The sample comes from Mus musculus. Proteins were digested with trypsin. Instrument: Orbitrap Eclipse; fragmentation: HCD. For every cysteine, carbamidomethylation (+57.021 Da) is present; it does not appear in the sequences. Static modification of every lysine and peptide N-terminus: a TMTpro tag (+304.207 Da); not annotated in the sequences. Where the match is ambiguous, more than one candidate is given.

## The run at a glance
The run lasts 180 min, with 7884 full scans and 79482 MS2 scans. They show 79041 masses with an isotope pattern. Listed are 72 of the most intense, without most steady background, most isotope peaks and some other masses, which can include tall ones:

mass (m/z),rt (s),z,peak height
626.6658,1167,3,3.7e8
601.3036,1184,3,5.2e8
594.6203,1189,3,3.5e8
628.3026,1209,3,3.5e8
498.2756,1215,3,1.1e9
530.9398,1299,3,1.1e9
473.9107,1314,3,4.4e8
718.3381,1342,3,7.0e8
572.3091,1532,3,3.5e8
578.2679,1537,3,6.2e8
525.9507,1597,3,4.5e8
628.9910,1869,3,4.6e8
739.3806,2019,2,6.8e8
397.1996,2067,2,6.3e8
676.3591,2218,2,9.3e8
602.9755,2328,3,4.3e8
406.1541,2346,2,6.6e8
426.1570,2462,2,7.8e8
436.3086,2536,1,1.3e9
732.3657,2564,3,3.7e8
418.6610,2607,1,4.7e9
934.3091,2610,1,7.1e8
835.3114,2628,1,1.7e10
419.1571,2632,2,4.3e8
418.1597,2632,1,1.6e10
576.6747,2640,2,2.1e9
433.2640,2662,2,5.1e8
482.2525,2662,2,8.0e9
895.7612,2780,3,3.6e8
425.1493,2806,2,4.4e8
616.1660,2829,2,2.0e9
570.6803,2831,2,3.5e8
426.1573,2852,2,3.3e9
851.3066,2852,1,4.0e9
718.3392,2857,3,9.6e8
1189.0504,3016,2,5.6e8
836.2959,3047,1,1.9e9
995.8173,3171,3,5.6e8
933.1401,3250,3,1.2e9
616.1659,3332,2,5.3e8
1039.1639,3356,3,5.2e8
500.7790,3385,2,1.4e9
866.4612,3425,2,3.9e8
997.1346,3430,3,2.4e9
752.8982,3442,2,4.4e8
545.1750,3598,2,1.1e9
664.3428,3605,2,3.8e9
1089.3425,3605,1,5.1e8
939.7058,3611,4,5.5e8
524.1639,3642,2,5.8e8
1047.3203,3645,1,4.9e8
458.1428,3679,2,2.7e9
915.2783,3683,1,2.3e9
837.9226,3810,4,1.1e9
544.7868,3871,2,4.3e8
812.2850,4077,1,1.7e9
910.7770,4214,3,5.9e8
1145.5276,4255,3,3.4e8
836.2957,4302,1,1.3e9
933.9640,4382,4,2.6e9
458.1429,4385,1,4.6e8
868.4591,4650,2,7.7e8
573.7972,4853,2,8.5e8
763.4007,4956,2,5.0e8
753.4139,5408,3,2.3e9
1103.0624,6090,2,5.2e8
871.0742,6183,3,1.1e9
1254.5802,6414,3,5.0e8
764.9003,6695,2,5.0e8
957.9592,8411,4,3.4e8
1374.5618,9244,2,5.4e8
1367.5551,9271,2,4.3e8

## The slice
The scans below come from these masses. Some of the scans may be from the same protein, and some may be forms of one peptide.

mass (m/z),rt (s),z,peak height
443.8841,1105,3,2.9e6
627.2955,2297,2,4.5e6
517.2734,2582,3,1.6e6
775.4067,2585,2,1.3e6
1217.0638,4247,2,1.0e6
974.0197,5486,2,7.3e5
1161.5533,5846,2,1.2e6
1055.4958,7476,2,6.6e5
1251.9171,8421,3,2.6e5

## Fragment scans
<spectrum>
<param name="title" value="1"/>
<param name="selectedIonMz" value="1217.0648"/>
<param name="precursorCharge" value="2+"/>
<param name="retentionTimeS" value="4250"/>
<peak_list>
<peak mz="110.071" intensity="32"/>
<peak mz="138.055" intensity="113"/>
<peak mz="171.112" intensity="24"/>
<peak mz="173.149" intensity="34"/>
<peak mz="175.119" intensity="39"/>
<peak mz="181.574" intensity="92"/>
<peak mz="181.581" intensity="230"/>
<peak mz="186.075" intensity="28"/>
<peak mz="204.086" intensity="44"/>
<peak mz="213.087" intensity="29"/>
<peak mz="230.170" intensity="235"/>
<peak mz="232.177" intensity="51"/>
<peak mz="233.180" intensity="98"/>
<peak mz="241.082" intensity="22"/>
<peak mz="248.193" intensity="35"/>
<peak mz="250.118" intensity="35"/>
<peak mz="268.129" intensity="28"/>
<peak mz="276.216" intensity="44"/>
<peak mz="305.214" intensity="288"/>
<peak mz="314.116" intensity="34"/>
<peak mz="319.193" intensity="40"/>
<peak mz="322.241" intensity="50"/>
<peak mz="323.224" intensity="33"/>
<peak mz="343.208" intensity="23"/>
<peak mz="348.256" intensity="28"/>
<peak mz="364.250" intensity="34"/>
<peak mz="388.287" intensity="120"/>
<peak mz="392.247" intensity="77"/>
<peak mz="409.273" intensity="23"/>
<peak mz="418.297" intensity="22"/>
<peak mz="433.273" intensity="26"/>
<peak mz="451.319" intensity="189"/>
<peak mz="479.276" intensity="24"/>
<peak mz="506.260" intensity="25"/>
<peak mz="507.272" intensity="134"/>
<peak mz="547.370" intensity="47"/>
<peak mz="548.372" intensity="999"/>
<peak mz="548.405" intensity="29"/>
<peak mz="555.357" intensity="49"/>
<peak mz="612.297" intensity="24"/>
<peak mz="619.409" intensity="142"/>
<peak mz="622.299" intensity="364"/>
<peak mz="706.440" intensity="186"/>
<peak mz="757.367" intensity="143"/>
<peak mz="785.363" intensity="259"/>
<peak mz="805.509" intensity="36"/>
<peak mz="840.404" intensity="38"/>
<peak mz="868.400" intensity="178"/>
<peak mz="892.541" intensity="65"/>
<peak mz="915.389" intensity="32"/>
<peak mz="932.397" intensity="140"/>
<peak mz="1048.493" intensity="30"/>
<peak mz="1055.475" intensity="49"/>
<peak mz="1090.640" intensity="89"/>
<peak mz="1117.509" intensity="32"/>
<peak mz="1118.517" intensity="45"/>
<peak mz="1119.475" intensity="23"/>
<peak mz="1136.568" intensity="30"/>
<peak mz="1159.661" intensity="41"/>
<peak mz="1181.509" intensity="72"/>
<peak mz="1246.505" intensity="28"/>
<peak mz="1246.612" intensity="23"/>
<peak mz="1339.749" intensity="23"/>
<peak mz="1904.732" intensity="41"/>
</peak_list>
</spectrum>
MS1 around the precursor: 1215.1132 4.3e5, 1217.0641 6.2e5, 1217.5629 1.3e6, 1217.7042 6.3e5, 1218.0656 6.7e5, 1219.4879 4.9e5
Hits: {"SDDYM(ox)PM(ox)S(ph)PTSVSAPK": "near certain"}
From: Insulin receptor substrate 2 (Irs2, P81122)
Assignments:
- y2, 548.372
- b3, 622.299
- tag ion, 305.214
- b4, 785.363
- y1, 451.319
- y4, 706.440
- b5-CH4SO, 868.400
- a4, 757.367
- y3, 619.409
- b5, 932.397
- b2, 507.272
- y8, 1090.640
- b1, 392.247
- y6, 892.541
- y9-H3PO4, 1159.661
- y5, 805.509
- a1, 364.250
- a2, 479.276

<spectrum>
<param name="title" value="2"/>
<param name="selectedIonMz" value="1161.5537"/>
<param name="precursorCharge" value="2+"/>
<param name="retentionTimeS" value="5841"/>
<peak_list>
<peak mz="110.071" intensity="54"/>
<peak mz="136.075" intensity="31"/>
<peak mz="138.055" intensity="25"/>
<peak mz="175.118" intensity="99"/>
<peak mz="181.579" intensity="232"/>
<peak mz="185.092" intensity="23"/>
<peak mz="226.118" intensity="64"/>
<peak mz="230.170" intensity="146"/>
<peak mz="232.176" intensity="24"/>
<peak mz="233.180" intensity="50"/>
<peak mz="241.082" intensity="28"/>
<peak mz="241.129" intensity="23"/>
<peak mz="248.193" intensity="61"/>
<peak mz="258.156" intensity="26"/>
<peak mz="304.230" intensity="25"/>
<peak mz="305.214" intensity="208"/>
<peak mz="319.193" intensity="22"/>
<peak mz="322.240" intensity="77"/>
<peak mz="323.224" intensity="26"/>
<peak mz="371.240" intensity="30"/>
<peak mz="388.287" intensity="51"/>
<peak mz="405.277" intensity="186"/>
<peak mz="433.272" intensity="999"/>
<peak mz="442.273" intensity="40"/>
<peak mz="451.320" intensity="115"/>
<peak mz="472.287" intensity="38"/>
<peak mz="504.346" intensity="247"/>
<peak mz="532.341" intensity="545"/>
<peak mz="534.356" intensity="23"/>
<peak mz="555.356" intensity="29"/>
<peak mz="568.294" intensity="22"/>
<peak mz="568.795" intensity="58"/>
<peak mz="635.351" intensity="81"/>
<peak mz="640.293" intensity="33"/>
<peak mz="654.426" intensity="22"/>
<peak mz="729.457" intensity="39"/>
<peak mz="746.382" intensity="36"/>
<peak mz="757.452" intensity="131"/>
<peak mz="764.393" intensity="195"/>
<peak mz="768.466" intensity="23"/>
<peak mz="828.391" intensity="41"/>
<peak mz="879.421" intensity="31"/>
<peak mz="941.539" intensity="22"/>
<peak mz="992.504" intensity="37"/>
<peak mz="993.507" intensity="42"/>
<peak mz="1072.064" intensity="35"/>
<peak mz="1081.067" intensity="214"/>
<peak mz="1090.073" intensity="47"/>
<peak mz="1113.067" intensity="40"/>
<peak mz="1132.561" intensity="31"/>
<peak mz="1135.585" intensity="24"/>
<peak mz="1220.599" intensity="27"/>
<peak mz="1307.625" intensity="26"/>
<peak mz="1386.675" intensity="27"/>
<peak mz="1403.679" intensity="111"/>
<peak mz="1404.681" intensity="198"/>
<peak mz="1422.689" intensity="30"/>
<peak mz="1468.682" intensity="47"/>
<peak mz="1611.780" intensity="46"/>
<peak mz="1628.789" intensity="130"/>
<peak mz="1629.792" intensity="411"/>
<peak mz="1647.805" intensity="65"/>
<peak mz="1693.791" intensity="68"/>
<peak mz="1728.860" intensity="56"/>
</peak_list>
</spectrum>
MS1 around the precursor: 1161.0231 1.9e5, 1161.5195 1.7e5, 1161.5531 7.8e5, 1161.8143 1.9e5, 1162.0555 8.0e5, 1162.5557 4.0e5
Hits: {"QVPQPSS(ph)ASLDEYTLM(ox)R": "toss-up", "QVPQPSSAS(ph)LDEYTLM(ox)R": "long shot"}
Positional isomers that this scan does not fully resolve.
From: Insulin receptor substrate 2 (Irs2, P81122)
Assignments for the first candidate:
- b1, 433.272
- b2, 532.341
- a2, 504.346
- tag ion, 305.214
- y6-CH4SO, 764.393
- a1, 405.277
- b4, 757.452
- y1, 175.118
- y5-CH4SO, 635.351
- y8-CH4SO isotope, 993.507
- y6, 828.391
- a4, 729.457
- y4-CH4SO, 472.287
- y8-CH4SO, 992.504
- y7-CH4SO, 879.421
- Imm-Y, 136.075
- y3-CH4SO, 371.240
- y2-CH4SO, 258.156
- b6, 941.539

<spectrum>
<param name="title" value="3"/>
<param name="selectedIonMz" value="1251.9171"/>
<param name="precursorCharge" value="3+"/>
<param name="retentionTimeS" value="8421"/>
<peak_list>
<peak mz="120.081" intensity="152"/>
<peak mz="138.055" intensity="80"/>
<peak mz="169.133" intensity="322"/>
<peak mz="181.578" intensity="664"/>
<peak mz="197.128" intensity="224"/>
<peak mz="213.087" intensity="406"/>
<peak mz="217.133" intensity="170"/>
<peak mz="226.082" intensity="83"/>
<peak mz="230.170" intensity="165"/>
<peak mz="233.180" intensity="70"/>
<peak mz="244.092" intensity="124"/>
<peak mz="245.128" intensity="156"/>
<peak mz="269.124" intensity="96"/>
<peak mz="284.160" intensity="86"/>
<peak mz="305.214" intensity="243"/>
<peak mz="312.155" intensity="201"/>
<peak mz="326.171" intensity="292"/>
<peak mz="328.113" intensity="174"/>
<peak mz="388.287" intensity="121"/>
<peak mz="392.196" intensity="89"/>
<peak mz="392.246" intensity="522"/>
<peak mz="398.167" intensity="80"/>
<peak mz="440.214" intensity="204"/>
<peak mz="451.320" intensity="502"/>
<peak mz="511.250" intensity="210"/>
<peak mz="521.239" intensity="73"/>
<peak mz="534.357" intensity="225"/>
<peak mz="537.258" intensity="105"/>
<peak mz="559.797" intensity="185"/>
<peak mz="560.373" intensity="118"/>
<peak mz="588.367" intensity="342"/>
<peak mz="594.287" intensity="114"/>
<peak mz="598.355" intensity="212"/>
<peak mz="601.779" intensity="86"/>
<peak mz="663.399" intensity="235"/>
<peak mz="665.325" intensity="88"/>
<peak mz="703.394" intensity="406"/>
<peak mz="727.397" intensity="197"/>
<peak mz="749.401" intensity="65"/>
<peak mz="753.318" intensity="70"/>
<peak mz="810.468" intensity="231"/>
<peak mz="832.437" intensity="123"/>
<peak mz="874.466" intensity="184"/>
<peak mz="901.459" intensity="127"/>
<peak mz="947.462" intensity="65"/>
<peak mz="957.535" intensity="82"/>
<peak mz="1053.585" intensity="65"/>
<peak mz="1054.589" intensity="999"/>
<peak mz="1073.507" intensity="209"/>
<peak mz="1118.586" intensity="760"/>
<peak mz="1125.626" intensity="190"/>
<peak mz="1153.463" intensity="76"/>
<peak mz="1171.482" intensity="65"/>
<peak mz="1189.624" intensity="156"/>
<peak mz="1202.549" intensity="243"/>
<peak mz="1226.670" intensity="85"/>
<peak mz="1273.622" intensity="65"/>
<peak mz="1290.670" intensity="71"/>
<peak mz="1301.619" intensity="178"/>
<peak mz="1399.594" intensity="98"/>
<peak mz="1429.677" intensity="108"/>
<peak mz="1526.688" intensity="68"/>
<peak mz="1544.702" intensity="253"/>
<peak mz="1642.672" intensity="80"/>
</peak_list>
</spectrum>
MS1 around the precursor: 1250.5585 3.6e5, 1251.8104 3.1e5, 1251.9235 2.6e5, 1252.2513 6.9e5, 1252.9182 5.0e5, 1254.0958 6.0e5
Hits: {"SPVDES(ph)GDEVQDPDVPVENATAPFFEM(ox)K": "near certain"}
From: Palladin (Palld, Q9ET54)
Assignments:
- y6-CH4SO, 1054.589
- y6, 1118.586
- b1, 392.246
- y1, 451.320
- b4, 703.394
- int(DP), 213.087
- b3, 588.367
- int(PV-CO), 169.133
- int(PVE), 326.171
- b12-H3PO4, 1544.702
- b9-H3PO4, 1202.549
- tag ion, 305.214
- y3-CH4SO, 663.399
- y4-CH4SO, 810.468
- y2-CH4SO, 534.357
- int(PV), 197.128
- y2, 598.355
- int(PVENA), 511.250
- b8-H3PO4, 1073.507
- int(VQDP), 440.214
- int(PVD), 312.155
- y3, 727.397
- y7-CH4SO, 1125.626
- y6++, 559.797
- y4, 874.466
- b10-H3PO4, 1301.619
- int(DPD), 328.113
- int(PF-CO), 217.133
- y7, 1189.624
- int(PF), 245.128
- Imm-F, 120.081
- b6-H3PO4, 901.459
- int(QD), 244.092
- b5, 832.437
- a3, 560.373
- b11-H3PO4, 1429.677
- b10, 1399.594
- int(PFF), 392.196
- y8-CH4SO, 1226.670
- y5-CH4SO, 957.535
- b12, 1642.672
- b8-H2O, 1153.463
- int(PFFE), 521.239
- y8, 1290.670
- b8, 1171.482

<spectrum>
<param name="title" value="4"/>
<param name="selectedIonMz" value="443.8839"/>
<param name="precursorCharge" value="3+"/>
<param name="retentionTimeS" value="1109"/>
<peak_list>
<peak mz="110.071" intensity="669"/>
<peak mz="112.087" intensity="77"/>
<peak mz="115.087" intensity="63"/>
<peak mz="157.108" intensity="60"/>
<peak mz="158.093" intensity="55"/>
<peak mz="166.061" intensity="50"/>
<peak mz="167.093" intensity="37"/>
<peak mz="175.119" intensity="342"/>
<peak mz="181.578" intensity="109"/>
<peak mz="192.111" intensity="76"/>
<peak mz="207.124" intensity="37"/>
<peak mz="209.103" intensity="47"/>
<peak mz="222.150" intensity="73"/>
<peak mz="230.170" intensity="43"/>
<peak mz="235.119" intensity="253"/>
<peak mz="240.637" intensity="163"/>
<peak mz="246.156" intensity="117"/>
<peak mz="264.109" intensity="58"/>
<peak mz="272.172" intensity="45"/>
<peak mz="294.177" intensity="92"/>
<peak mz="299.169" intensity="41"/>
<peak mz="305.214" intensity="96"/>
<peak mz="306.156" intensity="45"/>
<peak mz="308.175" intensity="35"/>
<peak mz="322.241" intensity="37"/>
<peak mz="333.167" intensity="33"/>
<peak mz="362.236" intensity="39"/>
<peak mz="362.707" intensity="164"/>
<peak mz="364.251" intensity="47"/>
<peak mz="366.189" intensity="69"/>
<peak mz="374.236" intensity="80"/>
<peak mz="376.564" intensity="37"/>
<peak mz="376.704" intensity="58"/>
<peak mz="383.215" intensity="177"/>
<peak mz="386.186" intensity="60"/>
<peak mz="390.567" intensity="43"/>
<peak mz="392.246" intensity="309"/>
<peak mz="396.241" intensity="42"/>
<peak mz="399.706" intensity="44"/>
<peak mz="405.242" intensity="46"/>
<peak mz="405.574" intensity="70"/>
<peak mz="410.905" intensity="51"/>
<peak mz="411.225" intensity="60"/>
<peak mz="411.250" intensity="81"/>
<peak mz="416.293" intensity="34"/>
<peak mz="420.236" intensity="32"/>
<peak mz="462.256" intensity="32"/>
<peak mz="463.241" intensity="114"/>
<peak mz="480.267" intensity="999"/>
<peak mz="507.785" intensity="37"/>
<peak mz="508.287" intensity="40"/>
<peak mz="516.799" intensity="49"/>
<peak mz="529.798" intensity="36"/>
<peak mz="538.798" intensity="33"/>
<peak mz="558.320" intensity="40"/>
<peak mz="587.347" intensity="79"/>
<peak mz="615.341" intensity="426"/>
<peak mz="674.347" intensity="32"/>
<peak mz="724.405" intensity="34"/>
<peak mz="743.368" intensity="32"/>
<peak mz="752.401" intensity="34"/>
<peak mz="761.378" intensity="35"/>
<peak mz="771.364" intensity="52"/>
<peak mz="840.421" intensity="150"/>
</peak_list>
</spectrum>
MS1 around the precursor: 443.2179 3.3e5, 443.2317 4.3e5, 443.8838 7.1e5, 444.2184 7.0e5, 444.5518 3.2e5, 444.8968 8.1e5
Hits: {"SPS(ph)GHPHAR": "very likely"}
From: Palladin (Palld, Q9ET54)
Assignments:
- y4, 480.267
- Imm-H, 110.071
- b4-H3PO4, 615.341
- y1, 175.119
- b1, 392.246
- int(HP), 235.119
- y3, 383.215
- y4++, 240.637
- y8-H3PO4, 840.421
- y2, 246.156
- y4-NH3, 463.241
- tag ion, 305.214
- Imm-R-NH3, 112.087
- y3++, 192.111
- y3-NH3, 366.189
- prec-H3PO4+++, 411.225
- y1-H2O, 157.108
- b5-H3PO4++, 376.704
- y1-NH3, 158.093
- a1, 364.251
- int(HA), 209.103
- int(PHA), 306.156
- b3-H3PO4, 558.320
- int(HP-CO), 207.124
- b5-H3PO4, 752.401
- y6, 674.347
- y7-H3PO4, 743.368
- y4-H2O, 462.256

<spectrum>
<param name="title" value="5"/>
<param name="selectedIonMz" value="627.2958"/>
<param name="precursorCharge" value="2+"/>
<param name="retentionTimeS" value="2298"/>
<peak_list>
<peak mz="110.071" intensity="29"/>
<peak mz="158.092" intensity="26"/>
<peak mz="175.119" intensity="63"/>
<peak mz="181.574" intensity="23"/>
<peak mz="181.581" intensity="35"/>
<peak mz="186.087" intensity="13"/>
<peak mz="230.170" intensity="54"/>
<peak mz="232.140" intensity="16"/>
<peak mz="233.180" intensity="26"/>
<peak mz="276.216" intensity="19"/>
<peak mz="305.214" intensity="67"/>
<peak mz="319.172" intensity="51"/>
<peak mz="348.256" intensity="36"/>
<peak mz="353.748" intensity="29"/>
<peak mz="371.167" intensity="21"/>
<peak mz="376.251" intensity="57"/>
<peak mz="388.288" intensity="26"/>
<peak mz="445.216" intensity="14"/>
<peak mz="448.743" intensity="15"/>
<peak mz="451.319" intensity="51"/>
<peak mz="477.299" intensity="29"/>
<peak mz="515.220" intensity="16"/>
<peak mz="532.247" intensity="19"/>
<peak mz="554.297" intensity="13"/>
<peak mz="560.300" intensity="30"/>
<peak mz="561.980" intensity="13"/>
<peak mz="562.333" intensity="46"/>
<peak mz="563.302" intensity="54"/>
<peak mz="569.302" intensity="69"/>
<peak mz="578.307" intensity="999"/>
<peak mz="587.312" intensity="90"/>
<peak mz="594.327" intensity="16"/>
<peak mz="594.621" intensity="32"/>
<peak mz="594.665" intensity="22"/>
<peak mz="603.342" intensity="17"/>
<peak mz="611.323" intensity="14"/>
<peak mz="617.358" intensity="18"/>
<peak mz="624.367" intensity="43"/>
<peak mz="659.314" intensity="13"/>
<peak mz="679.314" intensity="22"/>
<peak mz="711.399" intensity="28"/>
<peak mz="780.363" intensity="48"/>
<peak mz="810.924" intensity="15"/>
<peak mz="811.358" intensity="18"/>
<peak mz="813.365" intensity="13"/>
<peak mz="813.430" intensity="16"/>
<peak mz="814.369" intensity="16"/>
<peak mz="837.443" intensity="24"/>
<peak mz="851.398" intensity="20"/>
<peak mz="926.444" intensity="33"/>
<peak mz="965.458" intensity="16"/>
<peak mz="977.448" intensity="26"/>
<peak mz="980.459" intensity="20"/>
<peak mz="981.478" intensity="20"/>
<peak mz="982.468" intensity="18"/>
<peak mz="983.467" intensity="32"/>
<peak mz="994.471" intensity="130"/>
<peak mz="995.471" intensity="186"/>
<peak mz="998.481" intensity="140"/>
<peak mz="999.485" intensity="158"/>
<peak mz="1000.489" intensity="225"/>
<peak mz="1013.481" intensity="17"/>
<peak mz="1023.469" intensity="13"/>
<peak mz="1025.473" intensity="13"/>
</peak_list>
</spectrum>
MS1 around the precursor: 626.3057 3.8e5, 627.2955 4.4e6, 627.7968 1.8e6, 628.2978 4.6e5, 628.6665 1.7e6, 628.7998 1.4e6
Hits: {"ATFSGS(ph)SGR": "very likely"}
From: Insulin receptor substrate 2 (Irs2, P81122)
Assignments:
- prec-H3PO4++, 578.307
- tag ion, 305.214
- y1, 175.119
- b1, 376.251
- y3, 319.172
- y8-H3PO4, 780.363
- b3, 624.367
- a1, 348.256
- b2, 477.299
- b4, 711.399
- y1-NH3, 158.092
- b6-H3PO4, 837.443
- y7-H3PO4, 679.314
- y6-H3PO4, 532.247
- y2, 232.140
- y5-H3PO4, 445.216

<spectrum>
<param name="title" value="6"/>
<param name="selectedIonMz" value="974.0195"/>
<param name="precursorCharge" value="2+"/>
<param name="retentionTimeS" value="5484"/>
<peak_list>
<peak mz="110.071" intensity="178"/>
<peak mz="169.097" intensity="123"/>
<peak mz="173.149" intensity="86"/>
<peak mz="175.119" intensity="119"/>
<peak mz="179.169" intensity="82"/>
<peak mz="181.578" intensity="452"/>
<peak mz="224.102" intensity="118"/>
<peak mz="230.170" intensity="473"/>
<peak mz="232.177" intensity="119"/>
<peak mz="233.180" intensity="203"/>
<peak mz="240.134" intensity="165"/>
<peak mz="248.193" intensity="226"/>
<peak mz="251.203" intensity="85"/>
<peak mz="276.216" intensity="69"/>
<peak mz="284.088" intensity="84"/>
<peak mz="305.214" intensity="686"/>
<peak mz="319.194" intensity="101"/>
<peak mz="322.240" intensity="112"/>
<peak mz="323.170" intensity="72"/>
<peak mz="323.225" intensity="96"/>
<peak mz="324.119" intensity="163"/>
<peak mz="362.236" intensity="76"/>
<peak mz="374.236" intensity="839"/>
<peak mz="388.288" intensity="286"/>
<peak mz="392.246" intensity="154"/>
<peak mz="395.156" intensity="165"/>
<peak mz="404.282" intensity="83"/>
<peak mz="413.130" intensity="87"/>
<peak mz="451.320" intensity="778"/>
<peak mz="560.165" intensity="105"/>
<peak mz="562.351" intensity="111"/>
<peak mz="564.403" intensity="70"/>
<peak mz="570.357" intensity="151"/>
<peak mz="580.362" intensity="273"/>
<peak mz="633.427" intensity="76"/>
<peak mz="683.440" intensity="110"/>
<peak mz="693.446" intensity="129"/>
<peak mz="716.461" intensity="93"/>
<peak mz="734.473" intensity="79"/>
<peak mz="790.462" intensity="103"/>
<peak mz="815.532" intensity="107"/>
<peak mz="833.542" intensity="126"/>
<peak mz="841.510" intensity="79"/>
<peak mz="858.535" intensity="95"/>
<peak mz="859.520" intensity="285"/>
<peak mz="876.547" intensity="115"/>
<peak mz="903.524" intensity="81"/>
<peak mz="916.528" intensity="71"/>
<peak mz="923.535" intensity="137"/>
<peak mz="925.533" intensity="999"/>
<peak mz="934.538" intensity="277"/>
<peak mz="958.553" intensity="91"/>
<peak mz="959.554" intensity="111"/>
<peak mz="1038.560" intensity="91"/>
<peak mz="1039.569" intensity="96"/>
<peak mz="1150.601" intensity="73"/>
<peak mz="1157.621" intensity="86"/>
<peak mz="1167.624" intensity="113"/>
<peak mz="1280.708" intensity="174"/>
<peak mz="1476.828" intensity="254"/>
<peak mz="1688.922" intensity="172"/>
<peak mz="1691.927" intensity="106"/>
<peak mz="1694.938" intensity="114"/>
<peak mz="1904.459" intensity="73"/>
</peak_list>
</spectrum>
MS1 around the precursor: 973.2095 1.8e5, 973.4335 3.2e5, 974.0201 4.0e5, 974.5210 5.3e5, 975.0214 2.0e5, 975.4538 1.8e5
Hits: {"S(ph)PVLQDTEIEK": "near certain"}
From: E3 ubiquitin-protein ligase RNF168 (Rnf168, Q80XJ2)
Assignments:
- y1, 451.320
- tag ion, 305.214
- y2, 580.362
- b3-H3PO4, 570.357
- y5, 923.535
- y3, 693.446
- y2-H2O, 562.351
- b4-H3PO4, 683.440
- y6 isotope, 1039.569
- y6, 1038.560

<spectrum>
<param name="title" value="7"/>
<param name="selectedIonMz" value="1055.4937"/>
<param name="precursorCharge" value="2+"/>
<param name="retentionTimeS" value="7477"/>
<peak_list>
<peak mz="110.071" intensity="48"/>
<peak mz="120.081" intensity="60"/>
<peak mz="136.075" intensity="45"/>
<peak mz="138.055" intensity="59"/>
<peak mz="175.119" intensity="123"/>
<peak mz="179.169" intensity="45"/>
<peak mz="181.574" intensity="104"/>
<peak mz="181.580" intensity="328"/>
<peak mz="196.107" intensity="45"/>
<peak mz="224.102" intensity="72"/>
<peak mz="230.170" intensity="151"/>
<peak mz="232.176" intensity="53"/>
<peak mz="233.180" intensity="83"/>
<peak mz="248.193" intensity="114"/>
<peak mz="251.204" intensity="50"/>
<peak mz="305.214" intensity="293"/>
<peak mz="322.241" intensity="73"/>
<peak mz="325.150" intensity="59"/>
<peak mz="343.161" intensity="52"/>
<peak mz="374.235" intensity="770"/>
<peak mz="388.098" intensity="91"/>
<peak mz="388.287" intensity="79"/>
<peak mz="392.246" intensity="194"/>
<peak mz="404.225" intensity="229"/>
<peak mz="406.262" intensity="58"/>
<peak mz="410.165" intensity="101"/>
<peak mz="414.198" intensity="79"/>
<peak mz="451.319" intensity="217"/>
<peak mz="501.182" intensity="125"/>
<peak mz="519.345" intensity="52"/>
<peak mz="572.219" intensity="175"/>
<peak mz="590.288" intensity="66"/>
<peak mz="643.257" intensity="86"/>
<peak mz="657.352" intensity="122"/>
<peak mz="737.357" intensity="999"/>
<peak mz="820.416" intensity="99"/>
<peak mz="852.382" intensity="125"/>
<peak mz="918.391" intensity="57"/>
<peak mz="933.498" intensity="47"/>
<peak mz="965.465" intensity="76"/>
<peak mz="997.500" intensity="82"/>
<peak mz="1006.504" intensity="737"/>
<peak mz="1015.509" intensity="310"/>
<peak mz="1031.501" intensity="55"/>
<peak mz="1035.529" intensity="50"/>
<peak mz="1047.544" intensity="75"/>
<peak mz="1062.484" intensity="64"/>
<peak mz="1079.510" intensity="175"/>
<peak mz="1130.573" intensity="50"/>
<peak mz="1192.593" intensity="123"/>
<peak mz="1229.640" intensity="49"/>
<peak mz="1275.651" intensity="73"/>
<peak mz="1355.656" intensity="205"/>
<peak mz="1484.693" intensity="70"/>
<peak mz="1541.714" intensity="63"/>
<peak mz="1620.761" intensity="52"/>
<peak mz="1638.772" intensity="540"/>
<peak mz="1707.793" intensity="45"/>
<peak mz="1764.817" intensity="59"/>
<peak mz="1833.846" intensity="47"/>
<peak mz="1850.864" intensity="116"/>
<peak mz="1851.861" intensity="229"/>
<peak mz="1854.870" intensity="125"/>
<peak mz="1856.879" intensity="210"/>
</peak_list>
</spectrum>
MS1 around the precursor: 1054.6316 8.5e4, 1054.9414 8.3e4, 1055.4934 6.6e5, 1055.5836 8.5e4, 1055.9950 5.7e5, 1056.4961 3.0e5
Hits: {"S(ph)PGEYINIDFGEAGTR": "near certain"}
From: Insulin receptor substrate 2 (Irs2, P81122)
Assignments:
- y7, 737.357
- prec-H3PO4++, 1006.504
- y15, 1638.772
- tag ion, 305.214
- y4, 404.225
- y12, 1355.656
- y10, 1079.510
- y8, 852.382
- y11, 1192.593
- y1, 175.119
- b4-H3PO4, 657.352
- b5-H3PO4, 820.416
- y9, 965.465
- b7-H3PO4, 1047.544
- b9-H3PO4, 1275.651
- y13, 1484.693
- y6, 590.288
- y10-NH3, 1062.484
- y14, 1541.714
- Imm-F, 120.081
- b5, 918.391
- int(NID), 343.161
- y15-H2O, 1620.761
- b6-H3PO4, 933.498
- Imm-Y, 136.075

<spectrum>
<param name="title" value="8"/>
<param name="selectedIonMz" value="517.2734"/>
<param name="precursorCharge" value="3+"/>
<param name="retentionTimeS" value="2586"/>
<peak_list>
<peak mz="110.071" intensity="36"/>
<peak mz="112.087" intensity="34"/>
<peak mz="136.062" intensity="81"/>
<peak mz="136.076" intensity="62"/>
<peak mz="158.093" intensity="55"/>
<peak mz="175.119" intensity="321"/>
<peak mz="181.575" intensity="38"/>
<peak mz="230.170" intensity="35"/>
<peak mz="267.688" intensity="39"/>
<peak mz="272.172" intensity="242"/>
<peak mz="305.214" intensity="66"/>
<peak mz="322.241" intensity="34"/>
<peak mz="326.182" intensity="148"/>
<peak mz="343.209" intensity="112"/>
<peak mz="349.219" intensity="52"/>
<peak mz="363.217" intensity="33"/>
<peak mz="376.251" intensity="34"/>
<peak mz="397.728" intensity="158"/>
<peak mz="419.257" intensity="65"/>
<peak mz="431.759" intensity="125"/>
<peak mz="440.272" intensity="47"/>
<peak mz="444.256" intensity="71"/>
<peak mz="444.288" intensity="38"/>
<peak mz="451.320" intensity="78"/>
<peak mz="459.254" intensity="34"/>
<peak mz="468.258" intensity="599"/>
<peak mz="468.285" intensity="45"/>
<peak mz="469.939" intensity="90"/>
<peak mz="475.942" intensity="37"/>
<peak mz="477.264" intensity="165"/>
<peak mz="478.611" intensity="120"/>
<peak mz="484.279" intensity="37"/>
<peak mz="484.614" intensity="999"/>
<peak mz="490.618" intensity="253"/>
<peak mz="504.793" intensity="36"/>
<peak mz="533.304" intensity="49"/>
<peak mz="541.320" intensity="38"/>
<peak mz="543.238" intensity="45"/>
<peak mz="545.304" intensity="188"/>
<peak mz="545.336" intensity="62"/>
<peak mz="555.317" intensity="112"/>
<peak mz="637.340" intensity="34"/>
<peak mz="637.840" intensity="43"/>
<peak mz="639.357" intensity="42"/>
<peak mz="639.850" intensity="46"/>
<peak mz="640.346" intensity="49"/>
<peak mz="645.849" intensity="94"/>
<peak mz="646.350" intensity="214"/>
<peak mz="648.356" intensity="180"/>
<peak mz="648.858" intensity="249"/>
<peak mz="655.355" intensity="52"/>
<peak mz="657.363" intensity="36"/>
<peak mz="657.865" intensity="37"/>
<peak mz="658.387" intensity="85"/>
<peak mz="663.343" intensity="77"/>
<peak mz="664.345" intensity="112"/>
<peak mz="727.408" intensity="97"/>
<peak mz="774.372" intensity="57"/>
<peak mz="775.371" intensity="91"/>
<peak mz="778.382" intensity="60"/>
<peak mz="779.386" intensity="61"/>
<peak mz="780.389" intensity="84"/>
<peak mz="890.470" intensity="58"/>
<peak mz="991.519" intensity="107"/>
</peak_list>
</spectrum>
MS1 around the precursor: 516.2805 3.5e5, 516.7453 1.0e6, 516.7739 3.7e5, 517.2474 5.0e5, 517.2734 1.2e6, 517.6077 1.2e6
Hits: {"RTYS(ph)LTTPAR": "near certain"}
From: Insulin receptor substrate 2 (Irs2, P81122)
Assignments:
- prec-H3PO4+++, 484.614
- y1, 175.119
- y5, 545.304
- b4-H3PO4++, 397.728
- y3-NH3, 326.182
- y3, 343.209
- b7-H3PO4++, 555.317
- y9-H3PO4, 991.519
- y7-H3PO4, 727.408
- y6, 658.387
- y4, 444.256
- tag ion, 305.214
- b2-NH3, 545.336
- Imm-Y, 136.076
- y8-H3PO4, 890.470
- y1-NH3, 158.093
- b9-H3PO4++, 639.357
- b6-H3PO4++, 504.793
- Imm-R-NH3, 112.087
- b3++, 363.217

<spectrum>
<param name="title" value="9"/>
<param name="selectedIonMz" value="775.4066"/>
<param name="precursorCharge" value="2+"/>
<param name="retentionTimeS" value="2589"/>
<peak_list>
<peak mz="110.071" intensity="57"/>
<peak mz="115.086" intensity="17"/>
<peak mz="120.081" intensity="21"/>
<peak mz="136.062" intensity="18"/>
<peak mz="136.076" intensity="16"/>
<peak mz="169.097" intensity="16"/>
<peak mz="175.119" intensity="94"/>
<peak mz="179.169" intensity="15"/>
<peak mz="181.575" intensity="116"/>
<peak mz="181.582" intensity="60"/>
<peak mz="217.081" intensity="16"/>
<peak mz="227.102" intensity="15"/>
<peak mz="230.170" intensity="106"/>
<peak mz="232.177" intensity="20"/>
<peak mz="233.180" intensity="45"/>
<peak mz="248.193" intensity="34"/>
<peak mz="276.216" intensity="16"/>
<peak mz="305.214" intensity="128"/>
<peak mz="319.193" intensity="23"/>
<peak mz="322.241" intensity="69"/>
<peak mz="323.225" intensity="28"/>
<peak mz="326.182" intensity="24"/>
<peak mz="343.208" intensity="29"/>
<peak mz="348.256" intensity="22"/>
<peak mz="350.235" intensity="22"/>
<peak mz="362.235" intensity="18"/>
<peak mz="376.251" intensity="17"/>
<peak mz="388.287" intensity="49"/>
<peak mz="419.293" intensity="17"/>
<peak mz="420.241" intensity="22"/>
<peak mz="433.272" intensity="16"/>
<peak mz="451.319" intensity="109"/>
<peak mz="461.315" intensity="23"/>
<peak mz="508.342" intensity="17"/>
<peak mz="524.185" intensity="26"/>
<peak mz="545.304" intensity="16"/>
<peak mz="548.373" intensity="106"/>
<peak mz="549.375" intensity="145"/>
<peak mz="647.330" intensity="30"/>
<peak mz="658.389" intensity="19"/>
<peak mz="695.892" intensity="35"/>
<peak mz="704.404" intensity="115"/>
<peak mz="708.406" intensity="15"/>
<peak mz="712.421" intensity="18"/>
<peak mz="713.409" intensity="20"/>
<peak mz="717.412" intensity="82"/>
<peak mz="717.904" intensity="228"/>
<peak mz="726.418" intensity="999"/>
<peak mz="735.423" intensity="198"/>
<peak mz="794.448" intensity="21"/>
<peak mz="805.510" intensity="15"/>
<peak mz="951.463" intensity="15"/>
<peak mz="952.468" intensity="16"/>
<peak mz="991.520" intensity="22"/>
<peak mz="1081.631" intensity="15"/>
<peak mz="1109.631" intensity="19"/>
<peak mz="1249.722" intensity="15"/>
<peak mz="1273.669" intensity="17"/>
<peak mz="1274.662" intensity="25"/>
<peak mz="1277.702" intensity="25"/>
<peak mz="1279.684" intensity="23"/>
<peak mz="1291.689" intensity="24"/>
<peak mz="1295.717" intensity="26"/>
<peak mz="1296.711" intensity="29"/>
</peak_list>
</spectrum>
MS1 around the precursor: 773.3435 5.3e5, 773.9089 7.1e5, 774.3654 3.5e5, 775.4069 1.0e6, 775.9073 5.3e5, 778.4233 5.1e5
The same neutral mass as scan 8, in a different charge state and at about the same time. The peaks in common include scan 8's y1, y3, y5 and y6.
Hits: {"RTYS(ph)LTTPAR": "likely", "RT(ph)YSLTTPAR": "long shot"}
Positional isomers that this scan does not fully resolve.
From: Insulin receptor substrate 2 (Irs2, P81122)
Assignments for the first candidate:
- prec-H3PO4++, 726.418
- tag ion, 305.214
- y1, 175.119
- y3, 343.208
- y3-NH3, 326.182
- b1, 461.315
- y9-H3PO4, 991.520
- b4-H3PO4, 794.448
- b7-H3PO4, 1109.631
- y6, 658.389
- Imm-Y, 136.076
- y5, 545.304
- b3-NH3, 708.406

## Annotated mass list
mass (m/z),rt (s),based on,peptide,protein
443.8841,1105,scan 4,SPS(ph)GHPHAR,Palld
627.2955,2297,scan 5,ATFSGS(ph)SGR,Irs2
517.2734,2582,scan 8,RTYS(ph)LTTPAR,Irs2
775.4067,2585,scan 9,RTYS(ph)LTTPAR (site uncertain),Irs2
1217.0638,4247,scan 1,SDDYM(ox)PM(ox)S(ph)PTSVSAPK,Irs2
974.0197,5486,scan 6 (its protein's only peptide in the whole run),S(ph)PVLQDTEIEK,Rnf168 (rests on one peptide)
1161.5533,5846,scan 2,QVPQPSS(ph)ASLDEYTLM(ox)R (site uncertain),Irs2
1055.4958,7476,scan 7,S(ph)PGEYINIDFGEAGTR,Irs2
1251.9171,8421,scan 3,SPVDES(ph)GDEVQDPDVPVENATAPFFEM(ox)K,Palld

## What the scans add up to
- Scans 1, 2, 5, 7, 8 and 9: 5 peptides of Insulin receptor substrate 2 (Irs2, P81122). These scans cover residues 570-579, 582-607, 668-683 and 907-922 of its 1321 residues.
- Scans 3 and 4: 2 peptides of Palladin (Palld, Q9ET54). These scans cover residues 1004-1031 and 1129-1137 of its 1408 residues.